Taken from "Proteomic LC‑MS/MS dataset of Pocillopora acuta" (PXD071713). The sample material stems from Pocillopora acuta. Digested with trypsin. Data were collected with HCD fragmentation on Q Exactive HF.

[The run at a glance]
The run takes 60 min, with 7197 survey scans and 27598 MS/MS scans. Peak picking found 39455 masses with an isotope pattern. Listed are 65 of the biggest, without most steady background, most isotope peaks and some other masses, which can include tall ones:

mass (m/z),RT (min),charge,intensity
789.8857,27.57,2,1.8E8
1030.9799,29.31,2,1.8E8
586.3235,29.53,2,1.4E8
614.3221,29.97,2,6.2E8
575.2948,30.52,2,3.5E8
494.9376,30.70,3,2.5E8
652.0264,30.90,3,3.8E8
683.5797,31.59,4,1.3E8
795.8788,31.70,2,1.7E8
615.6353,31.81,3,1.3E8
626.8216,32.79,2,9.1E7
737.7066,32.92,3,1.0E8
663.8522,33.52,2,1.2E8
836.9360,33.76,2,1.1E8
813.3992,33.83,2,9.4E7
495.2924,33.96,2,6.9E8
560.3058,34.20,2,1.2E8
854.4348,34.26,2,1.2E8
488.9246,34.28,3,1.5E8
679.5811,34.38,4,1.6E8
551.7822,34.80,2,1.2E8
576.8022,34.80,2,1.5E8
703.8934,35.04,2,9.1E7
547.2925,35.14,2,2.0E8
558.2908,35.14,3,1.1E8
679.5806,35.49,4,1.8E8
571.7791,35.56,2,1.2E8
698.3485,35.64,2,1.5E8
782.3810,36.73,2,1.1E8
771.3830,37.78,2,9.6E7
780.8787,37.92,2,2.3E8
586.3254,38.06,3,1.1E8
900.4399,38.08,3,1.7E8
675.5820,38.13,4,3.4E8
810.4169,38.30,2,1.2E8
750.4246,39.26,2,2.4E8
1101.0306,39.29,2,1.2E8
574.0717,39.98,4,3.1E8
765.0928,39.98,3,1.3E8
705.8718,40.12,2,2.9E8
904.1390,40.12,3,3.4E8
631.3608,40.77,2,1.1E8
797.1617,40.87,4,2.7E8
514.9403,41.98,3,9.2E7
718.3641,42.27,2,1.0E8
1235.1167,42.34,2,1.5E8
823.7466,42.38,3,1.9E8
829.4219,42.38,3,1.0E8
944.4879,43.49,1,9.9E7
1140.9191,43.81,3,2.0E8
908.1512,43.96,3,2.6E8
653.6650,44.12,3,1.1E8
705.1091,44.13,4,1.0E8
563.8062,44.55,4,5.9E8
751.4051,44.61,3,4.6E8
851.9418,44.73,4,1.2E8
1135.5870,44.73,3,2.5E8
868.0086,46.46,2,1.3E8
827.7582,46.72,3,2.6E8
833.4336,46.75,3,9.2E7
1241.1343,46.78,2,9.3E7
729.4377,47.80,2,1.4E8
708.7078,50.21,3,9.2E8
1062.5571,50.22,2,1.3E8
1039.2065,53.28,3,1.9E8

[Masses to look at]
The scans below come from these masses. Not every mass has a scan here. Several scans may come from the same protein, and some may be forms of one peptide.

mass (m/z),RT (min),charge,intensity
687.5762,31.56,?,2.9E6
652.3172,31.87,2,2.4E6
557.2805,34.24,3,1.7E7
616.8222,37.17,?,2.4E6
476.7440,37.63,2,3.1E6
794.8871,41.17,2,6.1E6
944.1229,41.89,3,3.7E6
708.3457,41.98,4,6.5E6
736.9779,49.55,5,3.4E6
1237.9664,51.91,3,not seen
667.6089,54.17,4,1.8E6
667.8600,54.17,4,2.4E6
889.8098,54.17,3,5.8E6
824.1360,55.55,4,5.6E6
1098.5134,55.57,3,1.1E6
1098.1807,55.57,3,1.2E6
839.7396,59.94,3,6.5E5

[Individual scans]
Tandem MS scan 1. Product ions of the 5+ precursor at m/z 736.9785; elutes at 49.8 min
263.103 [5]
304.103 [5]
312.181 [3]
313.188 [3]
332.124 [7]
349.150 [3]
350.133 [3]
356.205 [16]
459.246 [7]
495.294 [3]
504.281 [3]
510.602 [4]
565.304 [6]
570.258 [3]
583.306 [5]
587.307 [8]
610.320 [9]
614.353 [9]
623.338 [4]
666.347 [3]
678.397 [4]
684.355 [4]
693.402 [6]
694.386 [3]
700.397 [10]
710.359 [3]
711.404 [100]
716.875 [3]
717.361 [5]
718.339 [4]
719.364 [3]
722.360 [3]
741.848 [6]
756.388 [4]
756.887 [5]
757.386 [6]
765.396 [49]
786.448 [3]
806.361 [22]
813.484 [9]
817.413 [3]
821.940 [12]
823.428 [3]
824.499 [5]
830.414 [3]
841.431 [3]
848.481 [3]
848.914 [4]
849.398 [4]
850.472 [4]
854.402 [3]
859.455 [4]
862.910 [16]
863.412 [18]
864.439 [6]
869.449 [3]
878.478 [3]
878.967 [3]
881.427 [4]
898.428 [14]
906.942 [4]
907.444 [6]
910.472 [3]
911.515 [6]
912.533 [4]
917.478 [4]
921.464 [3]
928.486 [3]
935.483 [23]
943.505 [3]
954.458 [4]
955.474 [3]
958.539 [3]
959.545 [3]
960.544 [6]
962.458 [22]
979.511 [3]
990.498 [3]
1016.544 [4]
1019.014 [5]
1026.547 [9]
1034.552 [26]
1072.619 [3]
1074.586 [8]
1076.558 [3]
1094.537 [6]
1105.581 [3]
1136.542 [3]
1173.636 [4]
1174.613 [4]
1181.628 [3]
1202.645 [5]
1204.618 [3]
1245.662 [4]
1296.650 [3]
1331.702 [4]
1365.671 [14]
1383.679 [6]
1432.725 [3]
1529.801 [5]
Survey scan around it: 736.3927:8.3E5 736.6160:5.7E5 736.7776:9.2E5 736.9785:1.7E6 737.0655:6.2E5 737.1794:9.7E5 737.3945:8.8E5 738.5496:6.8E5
Possible identities:
* YDKNYDGRLEIDELAQILPTEQNFLLQFHR selected as M+2 (very high)
Protein: EF-hand domain-containing protein (PMEA_00028689, A0AAU9VWE7, Pocillopora meandrina)
Annotated peaks: 312.181 y2; 459.246 y3; 587.307 y4; 700.397 y5; 813.484 y6; 960.544 y7; 1074.586 y8; 1202.645 y9; 1331.702 y10; 666.347 y10^2; 1432.725 y11; 716.875 y11^2; 1529.801 y12; 765.396 y12^2; 510.602 y12^3; 821.940 y13^2; 878.478 y14^2; 1034.552 y17^2; 741.848 b12^2; 806.361 b13^2; 862.910 b14^2; 898.428 b15^2; 962.458 b16^2; 1019.014 b17^2; 717.361 b18^3; 1174.613 b20^2; 943.505 y7-17; 756.388 y12-18^2; 756.887 y12-17^2; 1204.618 y20-17^2; 854.402 b14-17^2; 313.188 internal-LAQ; 757.386 y12-17^2 13C; 863.412 b14^2 13C

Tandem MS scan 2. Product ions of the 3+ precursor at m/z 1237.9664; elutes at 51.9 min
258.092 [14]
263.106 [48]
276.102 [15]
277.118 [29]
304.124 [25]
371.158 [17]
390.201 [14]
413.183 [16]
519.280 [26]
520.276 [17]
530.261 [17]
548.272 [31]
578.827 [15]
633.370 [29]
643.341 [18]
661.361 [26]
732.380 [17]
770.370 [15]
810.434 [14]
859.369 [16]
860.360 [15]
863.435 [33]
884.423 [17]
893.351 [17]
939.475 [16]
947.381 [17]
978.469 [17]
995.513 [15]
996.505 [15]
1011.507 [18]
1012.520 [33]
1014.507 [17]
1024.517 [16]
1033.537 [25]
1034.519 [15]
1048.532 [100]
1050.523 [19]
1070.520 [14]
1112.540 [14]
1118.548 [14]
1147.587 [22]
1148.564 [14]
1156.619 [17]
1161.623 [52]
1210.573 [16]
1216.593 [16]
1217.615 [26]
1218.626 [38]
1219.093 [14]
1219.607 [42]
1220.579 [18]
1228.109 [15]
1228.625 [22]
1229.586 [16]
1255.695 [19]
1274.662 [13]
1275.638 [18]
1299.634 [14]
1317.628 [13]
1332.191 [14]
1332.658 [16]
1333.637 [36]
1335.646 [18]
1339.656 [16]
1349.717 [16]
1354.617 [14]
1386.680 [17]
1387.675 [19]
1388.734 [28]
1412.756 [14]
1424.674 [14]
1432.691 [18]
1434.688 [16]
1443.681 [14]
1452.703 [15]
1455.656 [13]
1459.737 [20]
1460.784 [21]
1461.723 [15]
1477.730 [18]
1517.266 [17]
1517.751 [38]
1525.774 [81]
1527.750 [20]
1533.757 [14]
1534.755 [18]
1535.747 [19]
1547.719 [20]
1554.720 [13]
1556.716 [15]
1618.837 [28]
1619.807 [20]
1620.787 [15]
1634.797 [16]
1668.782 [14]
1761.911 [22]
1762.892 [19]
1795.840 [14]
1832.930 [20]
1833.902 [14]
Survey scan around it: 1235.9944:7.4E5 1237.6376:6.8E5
Possible identities:
* TILEKYDDNFDGKLDLEELANILPTEENFLAK selected as M+1 (moderate)
Protein: a variant or close relative of EF-hand domain-containing protein (PMEA_00028689, A0AAU9VWE7, Pocillopora meandrina), if the peptide is right
Annotated peaks: 1048.532 y9; 1161.623 y10; 1388.734 y12; 863.435 b7; 978.469 b8; 1354.617 b11; 770.370 b13^2; 884.423 b15^2; 1219.093 b21^2; 1275.638 b22^2; 1332.191 b23^2; 1634.797 b14-18; 1210.573 b21-17^2

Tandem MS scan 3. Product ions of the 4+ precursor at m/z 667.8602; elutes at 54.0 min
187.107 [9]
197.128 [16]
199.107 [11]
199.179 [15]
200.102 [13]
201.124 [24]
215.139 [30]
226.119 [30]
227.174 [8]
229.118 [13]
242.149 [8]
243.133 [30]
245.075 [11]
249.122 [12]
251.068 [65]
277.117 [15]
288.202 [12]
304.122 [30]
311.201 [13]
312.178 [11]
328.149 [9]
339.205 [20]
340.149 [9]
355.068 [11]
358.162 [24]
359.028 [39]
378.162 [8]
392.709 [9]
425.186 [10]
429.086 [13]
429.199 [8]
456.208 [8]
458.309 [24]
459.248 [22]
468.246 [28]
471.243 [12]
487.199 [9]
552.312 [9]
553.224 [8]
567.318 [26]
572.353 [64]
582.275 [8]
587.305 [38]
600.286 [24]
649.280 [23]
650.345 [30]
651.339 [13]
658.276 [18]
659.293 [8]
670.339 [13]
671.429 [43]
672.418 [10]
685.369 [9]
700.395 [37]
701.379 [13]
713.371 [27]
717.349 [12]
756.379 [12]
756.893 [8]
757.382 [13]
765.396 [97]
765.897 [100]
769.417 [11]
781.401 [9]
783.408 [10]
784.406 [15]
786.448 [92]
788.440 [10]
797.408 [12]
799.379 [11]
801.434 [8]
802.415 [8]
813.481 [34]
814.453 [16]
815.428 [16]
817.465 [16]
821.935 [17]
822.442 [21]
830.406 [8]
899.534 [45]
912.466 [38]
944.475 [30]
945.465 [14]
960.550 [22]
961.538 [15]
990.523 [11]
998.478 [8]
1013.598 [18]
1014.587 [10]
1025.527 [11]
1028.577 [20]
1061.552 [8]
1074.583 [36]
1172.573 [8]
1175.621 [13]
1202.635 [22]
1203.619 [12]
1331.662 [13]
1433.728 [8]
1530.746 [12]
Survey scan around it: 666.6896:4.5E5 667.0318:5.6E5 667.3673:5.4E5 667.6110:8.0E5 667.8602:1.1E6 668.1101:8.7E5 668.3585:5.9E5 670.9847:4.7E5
Possible identities:
* LEIDELAQILPTEQNFLLQFHR selected as M+1 (very high)
Protein: EF-hand domain-containing protein (PMEA_00028689, A0AAU9VWE7, Pocillopora meandrina)
Annotated peaks: 312.178 y2; 459.248 y3; 587.305 y4; 700.395 y5; 813.481 y6; 960.550 y7; 1074.583 y8; 1202.635 y9; 1331.662 y10; 765.396 y12^2; 821.935 y13^2; 243.133 b2; 471.243 b4; 600.286 b5; 713.371 b6; 784.406 b7; 912.466 b8; 756.379 y12-18^2; 756.893 y12-17^2; 582.275 b5-18; 215.139 a2; 328.149 internal-PTE; 340.149 internal-EID-18; 358.162 internal-EID; 429.199 internal-DELA; 456.208 internal-PTEQ; 487.199 internal-EIDE; 765.897 y12^2 13C; 822.442 y13^2 13C

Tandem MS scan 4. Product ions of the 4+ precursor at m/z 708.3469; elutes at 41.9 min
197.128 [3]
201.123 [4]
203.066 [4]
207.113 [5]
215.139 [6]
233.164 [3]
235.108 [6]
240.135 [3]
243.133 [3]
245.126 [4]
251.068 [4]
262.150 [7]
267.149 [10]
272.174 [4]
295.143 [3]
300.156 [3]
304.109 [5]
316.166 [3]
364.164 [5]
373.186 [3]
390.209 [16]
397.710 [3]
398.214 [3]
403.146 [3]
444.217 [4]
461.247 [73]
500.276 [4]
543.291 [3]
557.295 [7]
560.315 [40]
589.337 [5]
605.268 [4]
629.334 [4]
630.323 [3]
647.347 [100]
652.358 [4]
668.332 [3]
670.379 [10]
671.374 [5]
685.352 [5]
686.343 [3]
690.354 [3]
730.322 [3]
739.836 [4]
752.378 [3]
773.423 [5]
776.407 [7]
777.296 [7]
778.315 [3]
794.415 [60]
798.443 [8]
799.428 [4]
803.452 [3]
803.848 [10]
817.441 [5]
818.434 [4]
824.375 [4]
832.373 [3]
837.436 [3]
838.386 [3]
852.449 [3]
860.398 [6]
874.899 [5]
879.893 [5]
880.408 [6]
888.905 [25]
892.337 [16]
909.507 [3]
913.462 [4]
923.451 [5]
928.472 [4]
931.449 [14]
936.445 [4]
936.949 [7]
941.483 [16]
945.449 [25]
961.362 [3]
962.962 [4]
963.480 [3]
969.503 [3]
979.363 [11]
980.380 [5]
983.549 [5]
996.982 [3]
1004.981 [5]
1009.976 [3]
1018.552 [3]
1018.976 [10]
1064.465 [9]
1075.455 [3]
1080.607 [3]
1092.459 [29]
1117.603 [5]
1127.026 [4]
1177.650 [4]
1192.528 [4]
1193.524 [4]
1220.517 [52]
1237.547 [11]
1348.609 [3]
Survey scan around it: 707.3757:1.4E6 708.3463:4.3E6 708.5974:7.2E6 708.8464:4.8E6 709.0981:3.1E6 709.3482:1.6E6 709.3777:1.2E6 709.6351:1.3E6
Possible identities:
* FADRDGDDSIQKEELGLFFSVAQSR (very high)
Protein: EF-hand domain-containing protein (PMEA_00028689, A0AAU9VWE7, Pocillopora meandrina)
Annotated peaks: 262.150 y2; 390.209 y3; 461.247 y4; 560.315 y5; 647.347 y6; 794.415 y7; 397.710 y7^2; 941.483 y8; 685.352 y18^3; 605.268 b5; 892.337 b8; 979.363 b9; 1092.459 b10; 1220.517 b11; 1348.609 b12; 803.848 b14^2; 860.398 b15^2; 888.905 b16^2; 945.449 b17^2; 1018.976 b18^2; 245.126 y2-17; 373.186 y3-17; 444.217 y4-17; 543.291 y5-17; 629.334 y6-18; 630.323 y6-17; 776.407 y7-18; 961.362 b9-18; 730.322 b13-18^2; 879.893 b16-18^2; 936.445 b17-18^2; 1009.976 b18-18^2; 1127.026 b20-18^2; 1064.465 a10; 1192.528 a11; 201.123 internal-SI; 203.066 internal-DS; 207.113 internal-FS-28; 215.139 internal-EL-28; 235.108 internal-FS; 243.133 internal-EL; 267.149 internal-FF-28; 295.143 internal-FF; 300.156 internal-ELG; 398.214 y7^2 13C; 936.949 b17-18^2 13C; 1193.524 a11 13C

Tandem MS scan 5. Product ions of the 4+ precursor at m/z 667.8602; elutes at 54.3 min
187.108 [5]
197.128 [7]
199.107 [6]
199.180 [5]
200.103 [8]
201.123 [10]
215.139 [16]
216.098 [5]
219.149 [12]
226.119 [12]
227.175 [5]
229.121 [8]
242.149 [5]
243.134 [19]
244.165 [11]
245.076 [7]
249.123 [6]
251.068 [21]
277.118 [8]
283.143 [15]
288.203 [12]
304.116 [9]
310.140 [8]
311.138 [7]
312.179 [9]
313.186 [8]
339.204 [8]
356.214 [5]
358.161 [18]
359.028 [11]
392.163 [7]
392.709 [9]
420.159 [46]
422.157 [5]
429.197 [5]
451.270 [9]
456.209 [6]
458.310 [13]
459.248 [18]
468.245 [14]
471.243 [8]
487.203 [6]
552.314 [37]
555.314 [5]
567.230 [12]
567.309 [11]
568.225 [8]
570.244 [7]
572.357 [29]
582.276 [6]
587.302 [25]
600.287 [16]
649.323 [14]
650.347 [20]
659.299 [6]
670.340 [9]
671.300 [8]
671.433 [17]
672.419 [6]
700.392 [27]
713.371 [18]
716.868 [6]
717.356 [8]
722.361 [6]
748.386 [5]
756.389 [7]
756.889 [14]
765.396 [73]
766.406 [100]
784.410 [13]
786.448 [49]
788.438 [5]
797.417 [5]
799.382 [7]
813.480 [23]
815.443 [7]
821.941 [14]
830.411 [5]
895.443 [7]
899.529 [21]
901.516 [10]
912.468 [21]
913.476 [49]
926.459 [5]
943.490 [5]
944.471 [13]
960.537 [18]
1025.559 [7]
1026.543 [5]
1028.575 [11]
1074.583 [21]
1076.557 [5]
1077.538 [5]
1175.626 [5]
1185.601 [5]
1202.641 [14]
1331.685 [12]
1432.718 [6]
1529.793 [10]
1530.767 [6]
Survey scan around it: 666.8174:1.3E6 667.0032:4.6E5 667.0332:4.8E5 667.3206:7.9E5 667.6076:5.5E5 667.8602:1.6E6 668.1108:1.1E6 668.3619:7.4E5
Possible identities:
* LEIDELAQILPTEQNFLLQFHR selected as M+1 (very high)
Protein: EF-hand domain-containing protein (PMEA_00028689, A0AAU9VWE7, Pocillopora meandrina)
Annotated peaks: 312.179 y2; 459.248 y3; 587.302 y4; 700.392 y5; 813.480 y6; 960.537 y7; 1074.583 y8; 1202.641 y9; 1331.685 y10; 1432.718 y11; 716.868 y11^2; 1529.793 y12; 765.396 y12^2; 821.941 y13^2; 243.134 b2; 356.214 b3; 471.243 b4; 600.287 b5; 713.371 b6; 784.410 b7; 912.468 b8; 1025.559 b9; 1185.601 y9-17; 756.389 y12-18^2; 756.889 y12-17^2; 582.276 b5-18; 766.406 b7-18; 895.443 b8-17; 215.139 a2; 199.107 internal-PT; 199.180 internal-IL-28; 200.103 internal-AQ; 227.175 internal-IL; 242.149 internal-QI; 245.076 internal-DE; 313.186 internal-LAQ; 358.161 internal-EID; 429.197 internal-DELA; 456.209 internal-PTEQ; 487.203 internal-EIDE; 913.476 b8 13C

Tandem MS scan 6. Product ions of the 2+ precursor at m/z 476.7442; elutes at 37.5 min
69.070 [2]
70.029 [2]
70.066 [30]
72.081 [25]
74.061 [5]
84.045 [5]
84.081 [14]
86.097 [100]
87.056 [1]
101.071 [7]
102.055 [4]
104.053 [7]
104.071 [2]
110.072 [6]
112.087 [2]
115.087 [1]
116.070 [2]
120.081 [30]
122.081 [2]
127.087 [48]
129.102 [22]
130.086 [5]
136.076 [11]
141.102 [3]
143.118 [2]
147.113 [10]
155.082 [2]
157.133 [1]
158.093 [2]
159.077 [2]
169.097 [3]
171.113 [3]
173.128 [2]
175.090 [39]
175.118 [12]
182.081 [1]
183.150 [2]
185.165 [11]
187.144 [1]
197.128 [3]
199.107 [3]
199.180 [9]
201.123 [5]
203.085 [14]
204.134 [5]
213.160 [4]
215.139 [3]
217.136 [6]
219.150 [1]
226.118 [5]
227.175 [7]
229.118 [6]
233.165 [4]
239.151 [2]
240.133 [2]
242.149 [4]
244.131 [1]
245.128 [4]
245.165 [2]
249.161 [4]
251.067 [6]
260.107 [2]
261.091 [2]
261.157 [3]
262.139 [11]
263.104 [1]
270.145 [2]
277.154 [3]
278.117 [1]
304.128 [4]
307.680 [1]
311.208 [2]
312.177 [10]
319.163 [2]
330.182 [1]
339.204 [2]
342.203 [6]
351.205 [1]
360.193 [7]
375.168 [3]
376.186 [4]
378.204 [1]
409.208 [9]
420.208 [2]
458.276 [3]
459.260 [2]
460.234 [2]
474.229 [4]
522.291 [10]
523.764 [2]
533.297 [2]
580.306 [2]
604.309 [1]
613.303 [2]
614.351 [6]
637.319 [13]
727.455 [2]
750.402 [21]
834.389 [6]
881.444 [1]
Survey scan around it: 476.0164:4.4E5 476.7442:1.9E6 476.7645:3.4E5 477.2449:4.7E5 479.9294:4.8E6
Possible identities:
* AMLDLFDK (very high)
Protein: EF-hand domain-containing protein (PMEA_00028689, A0AAU9VWE7, Pocillopora meandrina)
Annotated peaks: 147.113 y1; 262.139 y2; 409.208 y3; 522.291 y4; 637.319 y5; 319.163 y5^2; 750.402 y6; 881.444 y7; 203.085 b2; 129.102 y1-18; 130.086 y1-17; 244.131 y2-18; 175.090 a2; 342.203 internal-LDL; 376.186 internal-DLF; 84.081 immonium K-17; 86.097 immonium L/I; 104.053 immonium M; 120.081 immonium F

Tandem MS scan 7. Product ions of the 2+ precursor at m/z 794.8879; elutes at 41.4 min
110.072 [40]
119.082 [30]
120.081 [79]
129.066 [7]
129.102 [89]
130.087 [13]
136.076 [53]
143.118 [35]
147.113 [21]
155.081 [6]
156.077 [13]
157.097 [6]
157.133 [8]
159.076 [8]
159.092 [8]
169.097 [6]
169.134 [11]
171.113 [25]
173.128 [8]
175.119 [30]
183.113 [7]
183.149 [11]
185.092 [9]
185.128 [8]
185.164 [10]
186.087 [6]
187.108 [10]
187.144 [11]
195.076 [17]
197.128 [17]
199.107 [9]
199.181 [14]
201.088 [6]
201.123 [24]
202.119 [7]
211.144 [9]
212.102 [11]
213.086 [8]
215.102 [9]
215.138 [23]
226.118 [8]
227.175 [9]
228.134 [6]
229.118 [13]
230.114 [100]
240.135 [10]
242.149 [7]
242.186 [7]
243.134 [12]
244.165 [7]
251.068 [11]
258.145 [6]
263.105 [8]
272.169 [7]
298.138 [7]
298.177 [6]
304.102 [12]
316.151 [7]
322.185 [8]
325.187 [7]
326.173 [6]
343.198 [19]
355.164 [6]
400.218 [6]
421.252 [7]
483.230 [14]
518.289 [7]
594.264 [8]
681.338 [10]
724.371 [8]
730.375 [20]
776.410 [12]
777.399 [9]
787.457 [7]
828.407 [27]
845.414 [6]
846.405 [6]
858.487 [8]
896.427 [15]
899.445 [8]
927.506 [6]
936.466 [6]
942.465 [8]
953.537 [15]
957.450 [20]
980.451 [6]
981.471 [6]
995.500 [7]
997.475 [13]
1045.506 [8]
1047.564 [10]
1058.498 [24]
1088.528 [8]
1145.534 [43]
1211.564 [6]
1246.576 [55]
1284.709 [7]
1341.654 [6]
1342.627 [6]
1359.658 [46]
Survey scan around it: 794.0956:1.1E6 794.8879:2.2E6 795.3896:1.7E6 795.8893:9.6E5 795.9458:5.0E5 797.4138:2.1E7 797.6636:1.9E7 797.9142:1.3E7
Possible identities:
* TQLTSTEFMEVFR (very high)
Protein: EF-hand domain-containing protein (PMEA_00028689, A0AAU9VWE7, Pocillopora meandrina)
Annotated peaks: 175.119 y1; 322.185 y2; 421.252 y3; 681.338 y5; 828.407 y6; 957.450 y7; 1058.498 y8; 1145.534 y9; 1246.576 y10; 1359.658 y11; 230.114 b2; 343.198 b3; 1341.654 y11-18; 1342.627 y11-17; 212.102 b2-18; 213.086 b2-17; 325.187 b3-18; 326.173 b3-17; 202.119 a2; 120.081 immonium F

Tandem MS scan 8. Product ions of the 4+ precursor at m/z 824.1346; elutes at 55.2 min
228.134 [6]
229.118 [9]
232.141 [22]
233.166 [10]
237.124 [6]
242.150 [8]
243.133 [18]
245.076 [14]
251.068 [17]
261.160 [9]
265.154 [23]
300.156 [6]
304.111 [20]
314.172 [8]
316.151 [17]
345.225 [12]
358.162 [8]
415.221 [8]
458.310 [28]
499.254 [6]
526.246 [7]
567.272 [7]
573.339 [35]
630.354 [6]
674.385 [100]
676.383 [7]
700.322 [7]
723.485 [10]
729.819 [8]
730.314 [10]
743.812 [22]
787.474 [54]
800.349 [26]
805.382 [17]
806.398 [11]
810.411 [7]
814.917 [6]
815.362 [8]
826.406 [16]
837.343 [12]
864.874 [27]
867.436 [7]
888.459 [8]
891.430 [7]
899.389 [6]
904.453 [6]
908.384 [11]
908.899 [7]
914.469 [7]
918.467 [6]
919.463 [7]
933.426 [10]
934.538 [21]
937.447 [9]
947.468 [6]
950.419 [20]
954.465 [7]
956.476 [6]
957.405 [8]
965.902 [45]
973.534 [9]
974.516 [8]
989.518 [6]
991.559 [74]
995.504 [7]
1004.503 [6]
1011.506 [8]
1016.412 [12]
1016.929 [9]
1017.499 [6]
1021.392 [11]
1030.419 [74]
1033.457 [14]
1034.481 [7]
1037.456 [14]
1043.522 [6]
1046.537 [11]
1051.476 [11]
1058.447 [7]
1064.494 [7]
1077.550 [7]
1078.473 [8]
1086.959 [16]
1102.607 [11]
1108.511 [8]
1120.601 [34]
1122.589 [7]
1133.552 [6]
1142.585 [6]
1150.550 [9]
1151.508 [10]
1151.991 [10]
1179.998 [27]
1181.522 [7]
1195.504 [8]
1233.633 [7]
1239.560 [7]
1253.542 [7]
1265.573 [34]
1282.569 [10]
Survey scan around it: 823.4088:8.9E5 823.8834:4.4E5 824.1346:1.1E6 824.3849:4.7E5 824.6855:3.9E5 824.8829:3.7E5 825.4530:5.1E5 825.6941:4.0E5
Possible identities:
* VWNHYDQDHSGFIESDELEGFLTDLLGR selected as M+1 (very high)
Protein: EF-hand domain-containing protein (PMEA_00028689, A0AAU9VWE7, Pocillopora meandrina)
Annotated peaks: 232.141 y2; 345.225 y3; 458.310 y4; 573.339 y5; 674.385 y6; 787.474 y7; 934.538 y8; 991.559 y9; 1120.601 y10; 700.322 b5; 815.362 b6; 1058.447 b8; 1195.504 b9; 743.812 b12^2; 800.349 b13^2; 864.874 b14^2; 908.384 b15^2; 965.902 b16^2; 1030.419 b17^2; 1086.959 b18^2; 1151.508 b19^2; 1179.998 b20^2; 1253.542 b21^2; 973.534 y9-18; 974.516 y9-17; 1102.607 y10-18; 899.389 b15-18^2; 957.405 b16-17^2; 1078.473 b18-17^2; 229.118 internal-DL; 233.166 internal-FI-28; 243.133 internal-IE; 245.076 internal-DE; 261.160 internal-FI; 300.156 internal-LEG; 358.162 internal-DEL

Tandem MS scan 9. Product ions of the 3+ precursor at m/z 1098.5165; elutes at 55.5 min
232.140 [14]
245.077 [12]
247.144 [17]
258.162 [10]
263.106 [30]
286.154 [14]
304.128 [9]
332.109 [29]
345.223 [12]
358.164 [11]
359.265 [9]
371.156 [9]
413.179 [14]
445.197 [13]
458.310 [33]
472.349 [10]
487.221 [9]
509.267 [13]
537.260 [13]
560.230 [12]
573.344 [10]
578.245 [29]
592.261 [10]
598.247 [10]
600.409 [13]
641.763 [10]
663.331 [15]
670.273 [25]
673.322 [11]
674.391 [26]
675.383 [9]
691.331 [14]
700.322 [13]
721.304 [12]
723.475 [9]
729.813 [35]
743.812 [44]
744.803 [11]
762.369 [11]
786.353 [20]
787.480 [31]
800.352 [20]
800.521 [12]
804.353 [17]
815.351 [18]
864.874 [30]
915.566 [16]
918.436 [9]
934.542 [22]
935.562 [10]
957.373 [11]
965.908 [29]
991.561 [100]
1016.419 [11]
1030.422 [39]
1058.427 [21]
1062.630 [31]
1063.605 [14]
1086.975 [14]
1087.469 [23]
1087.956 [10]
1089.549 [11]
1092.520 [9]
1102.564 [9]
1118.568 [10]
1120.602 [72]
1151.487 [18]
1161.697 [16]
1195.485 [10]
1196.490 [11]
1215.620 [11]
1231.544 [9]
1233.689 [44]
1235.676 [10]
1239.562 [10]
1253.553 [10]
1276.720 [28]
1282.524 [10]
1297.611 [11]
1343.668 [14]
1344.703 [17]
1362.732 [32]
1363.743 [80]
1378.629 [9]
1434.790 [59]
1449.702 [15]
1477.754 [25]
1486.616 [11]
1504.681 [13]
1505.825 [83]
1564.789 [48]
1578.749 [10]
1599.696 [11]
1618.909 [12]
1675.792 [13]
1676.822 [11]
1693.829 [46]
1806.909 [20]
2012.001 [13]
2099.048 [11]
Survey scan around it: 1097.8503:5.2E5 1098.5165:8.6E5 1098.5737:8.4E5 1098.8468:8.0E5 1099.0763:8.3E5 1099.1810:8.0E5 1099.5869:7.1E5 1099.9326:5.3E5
Possible identities:
* VWNHYDQDHSGFIESDELEGFLTDLLGR selected as M+1 (very high)
Protein: EF-hand domain-containing protein (PMEA_00028689, A0AAU9VWE7, Pocillopora meandrina)
Annotated peaks: 232.140 y2; 345.223 y3; 458.310 y4; 573.344 y5; 674.391 y6; 787.480 y7; 934.542 y8; 991.561 y9; 1120.602 y10; 1233.689 y11; 1362.732 y12; 1477.754 y13; 1564.789 y14; 1693.829 y15; 1806.909 y16; 1378.629 y24^2; 286.154 b2; 537.260 b4; 700.322 b5; 815.351 b6; 1058.427 b8; 1195.485 b9; 598.247 b9^2; 1282.524 b10; 641.763 b10^2; 670.273 b11^2; 1486.616 b12; 743.812 b12^2; 1599.696 b13; 800.352 b13^2; 864.874 b14^2; 965.908 b16^2; 1030.422 b17^2; 1086.975 b18^2; 1151.487 b19^2; 1253.553 b21^2; 1344.703 y12-18; 1675.792 y15-18; 1676.822 y15-17; 957.373 b16-17^2; 258.162 a2; 1092.520 prec-17^3; 245.077 internal-DE; 332.109 internal-ESD; 358.164 internal-DEL; 445.197 internal-IESD; 1087.469 b18^2 13C; 1196.490 b9 13C; 1363.743 y12 13C

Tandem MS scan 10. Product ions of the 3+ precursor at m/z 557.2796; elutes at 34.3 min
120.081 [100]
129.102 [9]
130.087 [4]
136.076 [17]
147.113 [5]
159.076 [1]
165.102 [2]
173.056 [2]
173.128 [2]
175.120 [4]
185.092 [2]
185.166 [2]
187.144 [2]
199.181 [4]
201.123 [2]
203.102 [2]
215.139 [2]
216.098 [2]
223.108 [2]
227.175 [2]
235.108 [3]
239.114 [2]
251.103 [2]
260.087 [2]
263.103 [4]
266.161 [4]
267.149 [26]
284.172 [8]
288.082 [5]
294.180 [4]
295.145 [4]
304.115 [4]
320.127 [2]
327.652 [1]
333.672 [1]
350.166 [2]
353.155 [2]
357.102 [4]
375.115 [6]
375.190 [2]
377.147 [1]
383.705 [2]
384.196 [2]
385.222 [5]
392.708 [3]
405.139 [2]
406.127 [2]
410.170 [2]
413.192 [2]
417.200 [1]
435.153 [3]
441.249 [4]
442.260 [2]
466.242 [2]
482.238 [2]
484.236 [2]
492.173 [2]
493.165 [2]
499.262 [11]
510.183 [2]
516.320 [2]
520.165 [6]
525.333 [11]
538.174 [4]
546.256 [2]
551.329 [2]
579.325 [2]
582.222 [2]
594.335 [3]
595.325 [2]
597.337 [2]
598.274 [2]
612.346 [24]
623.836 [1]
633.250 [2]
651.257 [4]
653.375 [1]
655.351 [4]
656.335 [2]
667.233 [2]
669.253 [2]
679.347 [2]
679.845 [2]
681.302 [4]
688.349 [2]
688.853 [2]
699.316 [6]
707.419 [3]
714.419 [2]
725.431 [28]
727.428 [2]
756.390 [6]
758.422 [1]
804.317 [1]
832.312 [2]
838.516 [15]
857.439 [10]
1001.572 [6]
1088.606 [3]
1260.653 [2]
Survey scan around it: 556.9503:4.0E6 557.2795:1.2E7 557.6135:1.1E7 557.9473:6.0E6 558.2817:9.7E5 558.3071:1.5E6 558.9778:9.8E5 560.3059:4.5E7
Possible identities:
* FQHANTLTTVDFFK selected as M+1 (high)
Protein: EF-hand domain-containing protein (PMEA_00028689, A0AAU9VWE7, Pocillopora meandrina)
Annotated peaks: 147.113 y1; 294.180 y2; 441.249 y3; 655.351 y5; 756.390 y6; 857.439 y7; 413.192 b3; 484.236 b4; 598.274 b5; 699.316 b6; 350.166 b6^2; 129.102 y1-18; 130.087 y1-17; 688.853 y12-17^2; 681.302 b6-18; 410.170 internal-DFF; 417.200 internal-TTVD; 120.081 immonium F

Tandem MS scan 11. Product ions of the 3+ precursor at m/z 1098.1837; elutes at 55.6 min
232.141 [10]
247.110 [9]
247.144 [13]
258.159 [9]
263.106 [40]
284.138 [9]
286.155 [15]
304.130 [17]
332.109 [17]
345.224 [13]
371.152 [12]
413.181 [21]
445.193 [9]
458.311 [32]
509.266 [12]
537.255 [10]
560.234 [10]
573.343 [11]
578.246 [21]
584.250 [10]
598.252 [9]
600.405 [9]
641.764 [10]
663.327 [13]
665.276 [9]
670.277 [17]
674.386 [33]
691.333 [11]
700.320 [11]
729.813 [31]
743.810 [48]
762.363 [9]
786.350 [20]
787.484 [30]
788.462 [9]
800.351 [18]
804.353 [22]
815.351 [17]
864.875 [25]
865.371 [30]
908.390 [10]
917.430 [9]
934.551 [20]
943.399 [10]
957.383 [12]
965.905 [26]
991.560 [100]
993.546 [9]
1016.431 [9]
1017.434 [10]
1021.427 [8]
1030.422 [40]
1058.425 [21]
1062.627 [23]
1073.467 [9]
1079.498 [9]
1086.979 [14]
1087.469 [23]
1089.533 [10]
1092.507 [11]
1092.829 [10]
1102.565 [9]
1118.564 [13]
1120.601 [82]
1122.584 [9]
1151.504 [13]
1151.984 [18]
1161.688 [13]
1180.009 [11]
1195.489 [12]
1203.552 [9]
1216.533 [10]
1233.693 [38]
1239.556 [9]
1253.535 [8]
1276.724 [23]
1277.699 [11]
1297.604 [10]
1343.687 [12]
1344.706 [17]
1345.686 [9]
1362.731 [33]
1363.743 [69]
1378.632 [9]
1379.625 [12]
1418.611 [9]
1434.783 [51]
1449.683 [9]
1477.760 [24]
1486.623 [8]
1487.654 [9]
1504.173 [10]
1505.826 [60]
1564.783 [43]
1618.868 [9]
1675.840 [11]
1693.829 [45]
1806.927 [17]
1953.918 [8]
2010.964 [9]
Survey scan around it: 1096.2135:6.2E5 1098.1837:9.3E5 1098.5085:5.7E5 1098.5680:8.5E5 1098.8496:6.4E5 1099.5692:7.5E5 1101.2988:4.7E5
Possible identities:
* VWNHYDQDHSGFIESDELEGFLTDLLGR (high)
Protein: EF-hand domain-containing protein (PMEA_00028689, A0AAU9VWE7, Pocillopora meandrina)
Annotated peaks: 232.141 y2; 345.224 y3; 458.311 y4; 573.343 y5; 674.386 y6; 934.551 y8; 991.560 y9; 1120.601 y10; 1233.693 y11; 1362.731 y12; 1477.760 y13; 1564.783 y14; 1693.829 y15; 1806.927 y16; 2010.964 y18; 1378.632 y24^2; 1504.173 y26^2; 286.155 b2; 537.255 b4; 700.320 b5; 815.351 b6; 943.399 b7; 1058.425 b8; 1195.489 b9; 598.252 b9^2; 641.764 b10^2; 670.277 b11^2; 1486.623 b12; 743.810 b12^2; 800.351 b13^2; 864.875 b14^2; 908.390 b15^2; 965.905 b16^2; 1030.422 b17^2; 1086.979 b18^2; 1151.504 b19^2; 1180.009 b20^2; 1253.535 b21^2; 1344.706 y12-18; 1345.686 y12-17; 1675.840 y15-18; 957.383 b16-17^2; 1021.427 b17-18^2; 258.159 a2; 509.266 a4; 1092.507 prec-17^3; 332.109 internal-ESD; 445.193 internal-IESD; 865.371 b14^2 13C

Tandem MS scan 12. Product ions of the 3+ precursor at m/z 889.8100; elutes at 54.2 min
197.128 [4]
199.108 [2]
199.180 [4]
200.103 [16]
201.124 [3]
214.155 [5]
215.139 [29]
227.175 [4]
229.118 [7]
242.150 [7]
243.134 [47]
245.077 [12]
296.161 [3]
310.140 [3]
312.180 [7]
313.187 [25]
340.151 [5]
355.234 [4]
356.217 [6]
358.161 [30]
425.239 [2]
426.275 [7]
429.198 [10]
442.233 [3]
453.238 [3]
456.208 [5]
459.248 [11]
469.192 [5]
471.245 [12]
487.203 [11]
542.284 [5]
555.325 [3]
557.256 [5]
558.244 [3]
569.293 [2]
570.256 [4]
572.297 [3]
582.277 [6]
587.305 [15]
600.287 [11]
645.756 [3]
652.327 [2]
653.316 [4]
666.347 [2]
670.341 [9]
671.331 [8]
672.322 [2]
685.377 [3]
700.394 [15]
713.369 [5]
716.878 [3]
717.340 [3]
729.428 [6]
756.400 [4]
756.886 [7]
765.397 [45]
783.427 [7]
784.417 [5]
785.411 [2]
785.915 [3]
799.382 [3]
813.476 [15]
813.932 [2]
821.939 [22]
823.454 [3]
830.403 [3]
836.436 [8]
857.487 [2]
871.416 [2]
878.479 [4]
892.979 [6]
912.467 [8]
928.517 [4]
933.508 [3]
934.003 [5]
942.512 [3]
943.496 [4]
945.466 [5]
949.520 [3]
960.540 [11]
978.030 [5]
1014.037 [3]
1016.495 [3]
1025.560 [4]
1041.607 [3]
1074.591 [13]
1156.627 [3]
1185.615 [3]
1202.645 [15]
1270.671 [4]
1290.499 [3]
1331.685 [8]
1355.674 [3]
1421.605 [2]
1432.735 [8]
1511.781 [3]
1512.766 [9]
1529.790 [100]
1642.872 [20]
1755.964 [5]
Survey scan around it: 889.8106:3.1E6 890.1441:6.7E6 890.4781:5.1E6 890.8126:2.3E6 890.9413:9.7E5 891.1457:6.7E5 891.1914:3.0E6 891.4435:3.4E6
Possible identities:
* LEIDELAQILPTEQNFLLQFHR (very high)
Protein: EF-hand domain-containing protein (PMEA_00028689, A0AAU9VWE7, Pocillopora meandrina)
Annotated peaks: 312.180 y2; 459.248 y3; 587.305 y4; 700.394 y5; 813.476 y6; 960.540 y7; 1074.591 y8; 1202.645 y9; 1331.685 y10; 666.347 y10^2; 1432.735 y11; 716.878 y11^2; 1529.790 y12; 765.397 y12^2; 1642.872 y13; 821.939 y13^2; 1755.964 y14; 878.479 y14^2; 942.512 y15^2; 978.030 y16^2; 243.134 b2; 356.217 b3; 471.245 b4; 600.287 b5; 713.369 b6; 784.417 b7; 912.467 b8; 1025.560 b9; 569.293 y4-18; 1185.615 y9-17; 1511.781 y12-18; 1512.766 y12-17; 756.400 y12-18^2; 756.886 y12-17^2; 933.508 y15-18^2; 934.003 y15-17^2; 453.238 b4-18; 582.277 b5-18; 215.139 a2; 572.297 a5; 685.377 a6; 199.108 internal-PT; 199.180 internal-IL-28; 200.103 internal-AQ; 201.124 internal-ID-28; 214.155 internal-QI-28; 227.175 internal-IL; 229.118 internal-ID; 242.150 internal-QI; 245.077 internal-DE; 313.187 internal-LAQ; 340.151 internal-EID-18; 355.234 internal-QIL; 358.161 internal-EID; 426.275 internal-LAQI; 429.198 internal-DELA; 442.233 internal-ELAQ; 456.208 internal-PTEQ; 487.203 internal-EIDE; 570.256 internal-PTEQN

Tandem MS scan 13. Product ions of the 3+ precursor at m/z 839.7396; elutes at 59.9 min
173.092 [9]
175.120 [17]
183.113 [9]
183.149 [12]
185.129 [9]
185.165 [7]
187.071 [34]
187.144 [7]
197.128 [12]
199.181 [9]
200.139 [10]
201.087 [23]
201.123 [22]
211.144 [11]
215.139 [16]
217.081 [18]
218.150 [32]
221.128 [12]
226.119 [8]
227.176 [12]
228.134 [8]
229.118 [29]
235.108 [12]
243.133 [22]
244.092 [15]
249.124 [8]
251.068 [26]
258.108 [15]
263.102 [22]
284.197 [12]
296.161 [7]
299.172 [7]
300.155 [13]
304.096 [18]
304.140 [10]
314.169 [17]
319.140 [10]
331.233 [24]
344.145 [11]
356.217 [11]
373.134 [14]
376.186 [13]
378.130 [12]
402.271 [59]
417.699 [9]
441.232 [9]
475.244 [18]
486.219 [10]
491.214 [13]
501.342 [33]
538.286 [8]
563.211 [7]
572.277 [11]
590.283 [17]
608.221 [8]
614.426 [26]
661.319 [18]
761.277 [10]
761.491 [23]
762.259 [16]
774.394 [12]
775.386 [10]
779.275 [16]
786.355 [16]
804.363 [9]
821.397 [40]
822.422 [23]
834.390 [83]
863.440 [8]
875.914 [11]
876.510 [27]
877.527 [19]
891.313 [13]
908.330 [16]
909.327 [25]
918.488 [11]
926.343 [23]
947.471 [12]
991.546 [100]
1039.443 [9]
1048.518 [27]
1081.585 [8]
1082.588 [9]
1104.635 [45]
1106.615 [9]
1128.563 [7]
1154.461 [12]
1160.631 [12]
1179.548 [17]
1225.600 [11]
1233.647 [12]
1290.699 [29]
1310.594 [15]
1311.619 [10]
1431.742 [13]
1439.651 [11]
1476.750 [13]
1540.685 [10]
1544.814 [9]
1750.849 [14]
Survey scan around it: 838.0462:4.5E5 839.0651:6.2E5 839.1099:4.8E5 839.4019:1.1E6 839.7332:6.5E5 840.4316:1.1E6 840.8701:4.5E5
Possible identities:
* FDTDENGFIDAGELDDFLVALAK selected as M+2 (very high)
Protein: EF-hand domain-containing protein (PMEA_00028689, A0AAU9VWE7, Pocillopora meandrina)
Annotated peaks: 218.150 y2; 331.233 y3; 402.271 y4; 501.342 y5; 614.426 y6; 761.491 y7; 876.510 y8; 991.546 y9; 1104.635 y10; 1290.699 y12; 1476.750 y14; 263.102 b2; 608.221 b5; 779.275 b7; 926.343 b8; 1039.443 b9; 1154.461 b10; 200.139 y2-18; 201.123 y2-17; 761.277 b7-18; 762.259 b7-17; 908.330 b8-18; 909.327 b8-17; 235.108 a2; 244.092 internal-DAG; 258.108 internal-AGE; 284.197 internal-LVA; 300.155 internal-IDA; 319.140 internal-NGF; 344.145 internal-LDD; 373.134 internal-DAGE; 376.186 internal-FID; 378.130 internal-DDF; 491.214 internal-LDDF

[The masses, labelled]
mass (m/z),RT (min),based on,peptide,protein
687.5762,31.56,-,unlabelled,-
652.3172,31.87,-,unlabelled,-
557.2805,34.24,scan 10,FQHANTLTTVDFFK selected as M+1,EF-hand domain-containing protein (A0AAU9VWE7)
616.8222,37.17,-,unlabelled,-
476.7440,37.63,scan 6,AMLDLFDK,EF-hand domain-containing protein (A0AAU9VWE7)
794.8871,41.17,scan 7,TQLTSTEFMEVFR,EF-hand domain-containing protein (A0AAU9VWE7)
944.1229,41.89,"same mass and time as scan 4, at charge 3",FADRDGDDSIQKEELGLFFSVAQSR,EF-hand domain-containing protein (A0AAU9VWE7)
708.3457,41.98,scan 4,FADRDGDDSIQKEELGLFFSVAQSR,EF-hand domain-containing protein (A0AAU9VWE7)
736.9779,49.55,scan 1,YDKNYDGRLEIDELAQILPTEQNFLLQFHR selected as M+2,EF-hand domain-containing protein (A0AAU9VWE7)
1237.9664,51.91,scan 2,TILEKYDDNFDGKLDLEELANILPTEENFLAK selected as M+1 (uncertain),"a variant or close relative of EF-hand domain-containing protein (A0AAU9VWE7), if the peptide is right"
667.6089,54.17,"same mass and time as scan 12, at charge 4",LEIDELAQILPTEQNFLLQFHR,EF-hand domain-containing protein (A0AAU9VWE7)
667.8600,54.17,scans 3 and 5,LEIDELAQILPTEQNFLLQFHR selected as M+1,EF-hand domain-containing protein (A0AAU9VWE7)
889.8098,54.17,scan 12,LEIDELAQILPTEQNFLLQFHR,EF-hand domain-containing protein (A0AAU9VWE7)
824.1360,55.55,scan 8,VWNHYDQDHSGFIESDELEGFLTDLLGR selected as M+1,EF-hand domain-containing protein (A0AAU9VWE7)
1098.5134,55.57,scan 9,VWNHYDQDHSGFIESDELEGFLTDLLGR selected as M+1,EF-hand domain-containing protein (A0AAU9VWE7)
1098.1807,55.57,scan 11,VWNHYDQDHSGFIESDELEGFLTDLLGR,EF-hand domain-containing protein (A0AAU9VWE7)
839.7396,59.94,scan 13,FDTDENGFIDAGELDDFLVALAK selected as M+2,EF-hand domain-containing protein (A0AAU9VWE7)

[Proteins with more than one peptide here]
- Scans 1, 3, 4, 5, 6, 7, 8, 9, 10, 11, 12 and 13: 8 peptides of EF-hand domain-containing protein (PMEA_00028689, A0AAU9VWE7, Pocillopora meandrina). These scans cover residues 32-54, 104-145, 161-168, 264-276, 322-351 and 500-524 of its 571 residues. Scan 2 may belong here too.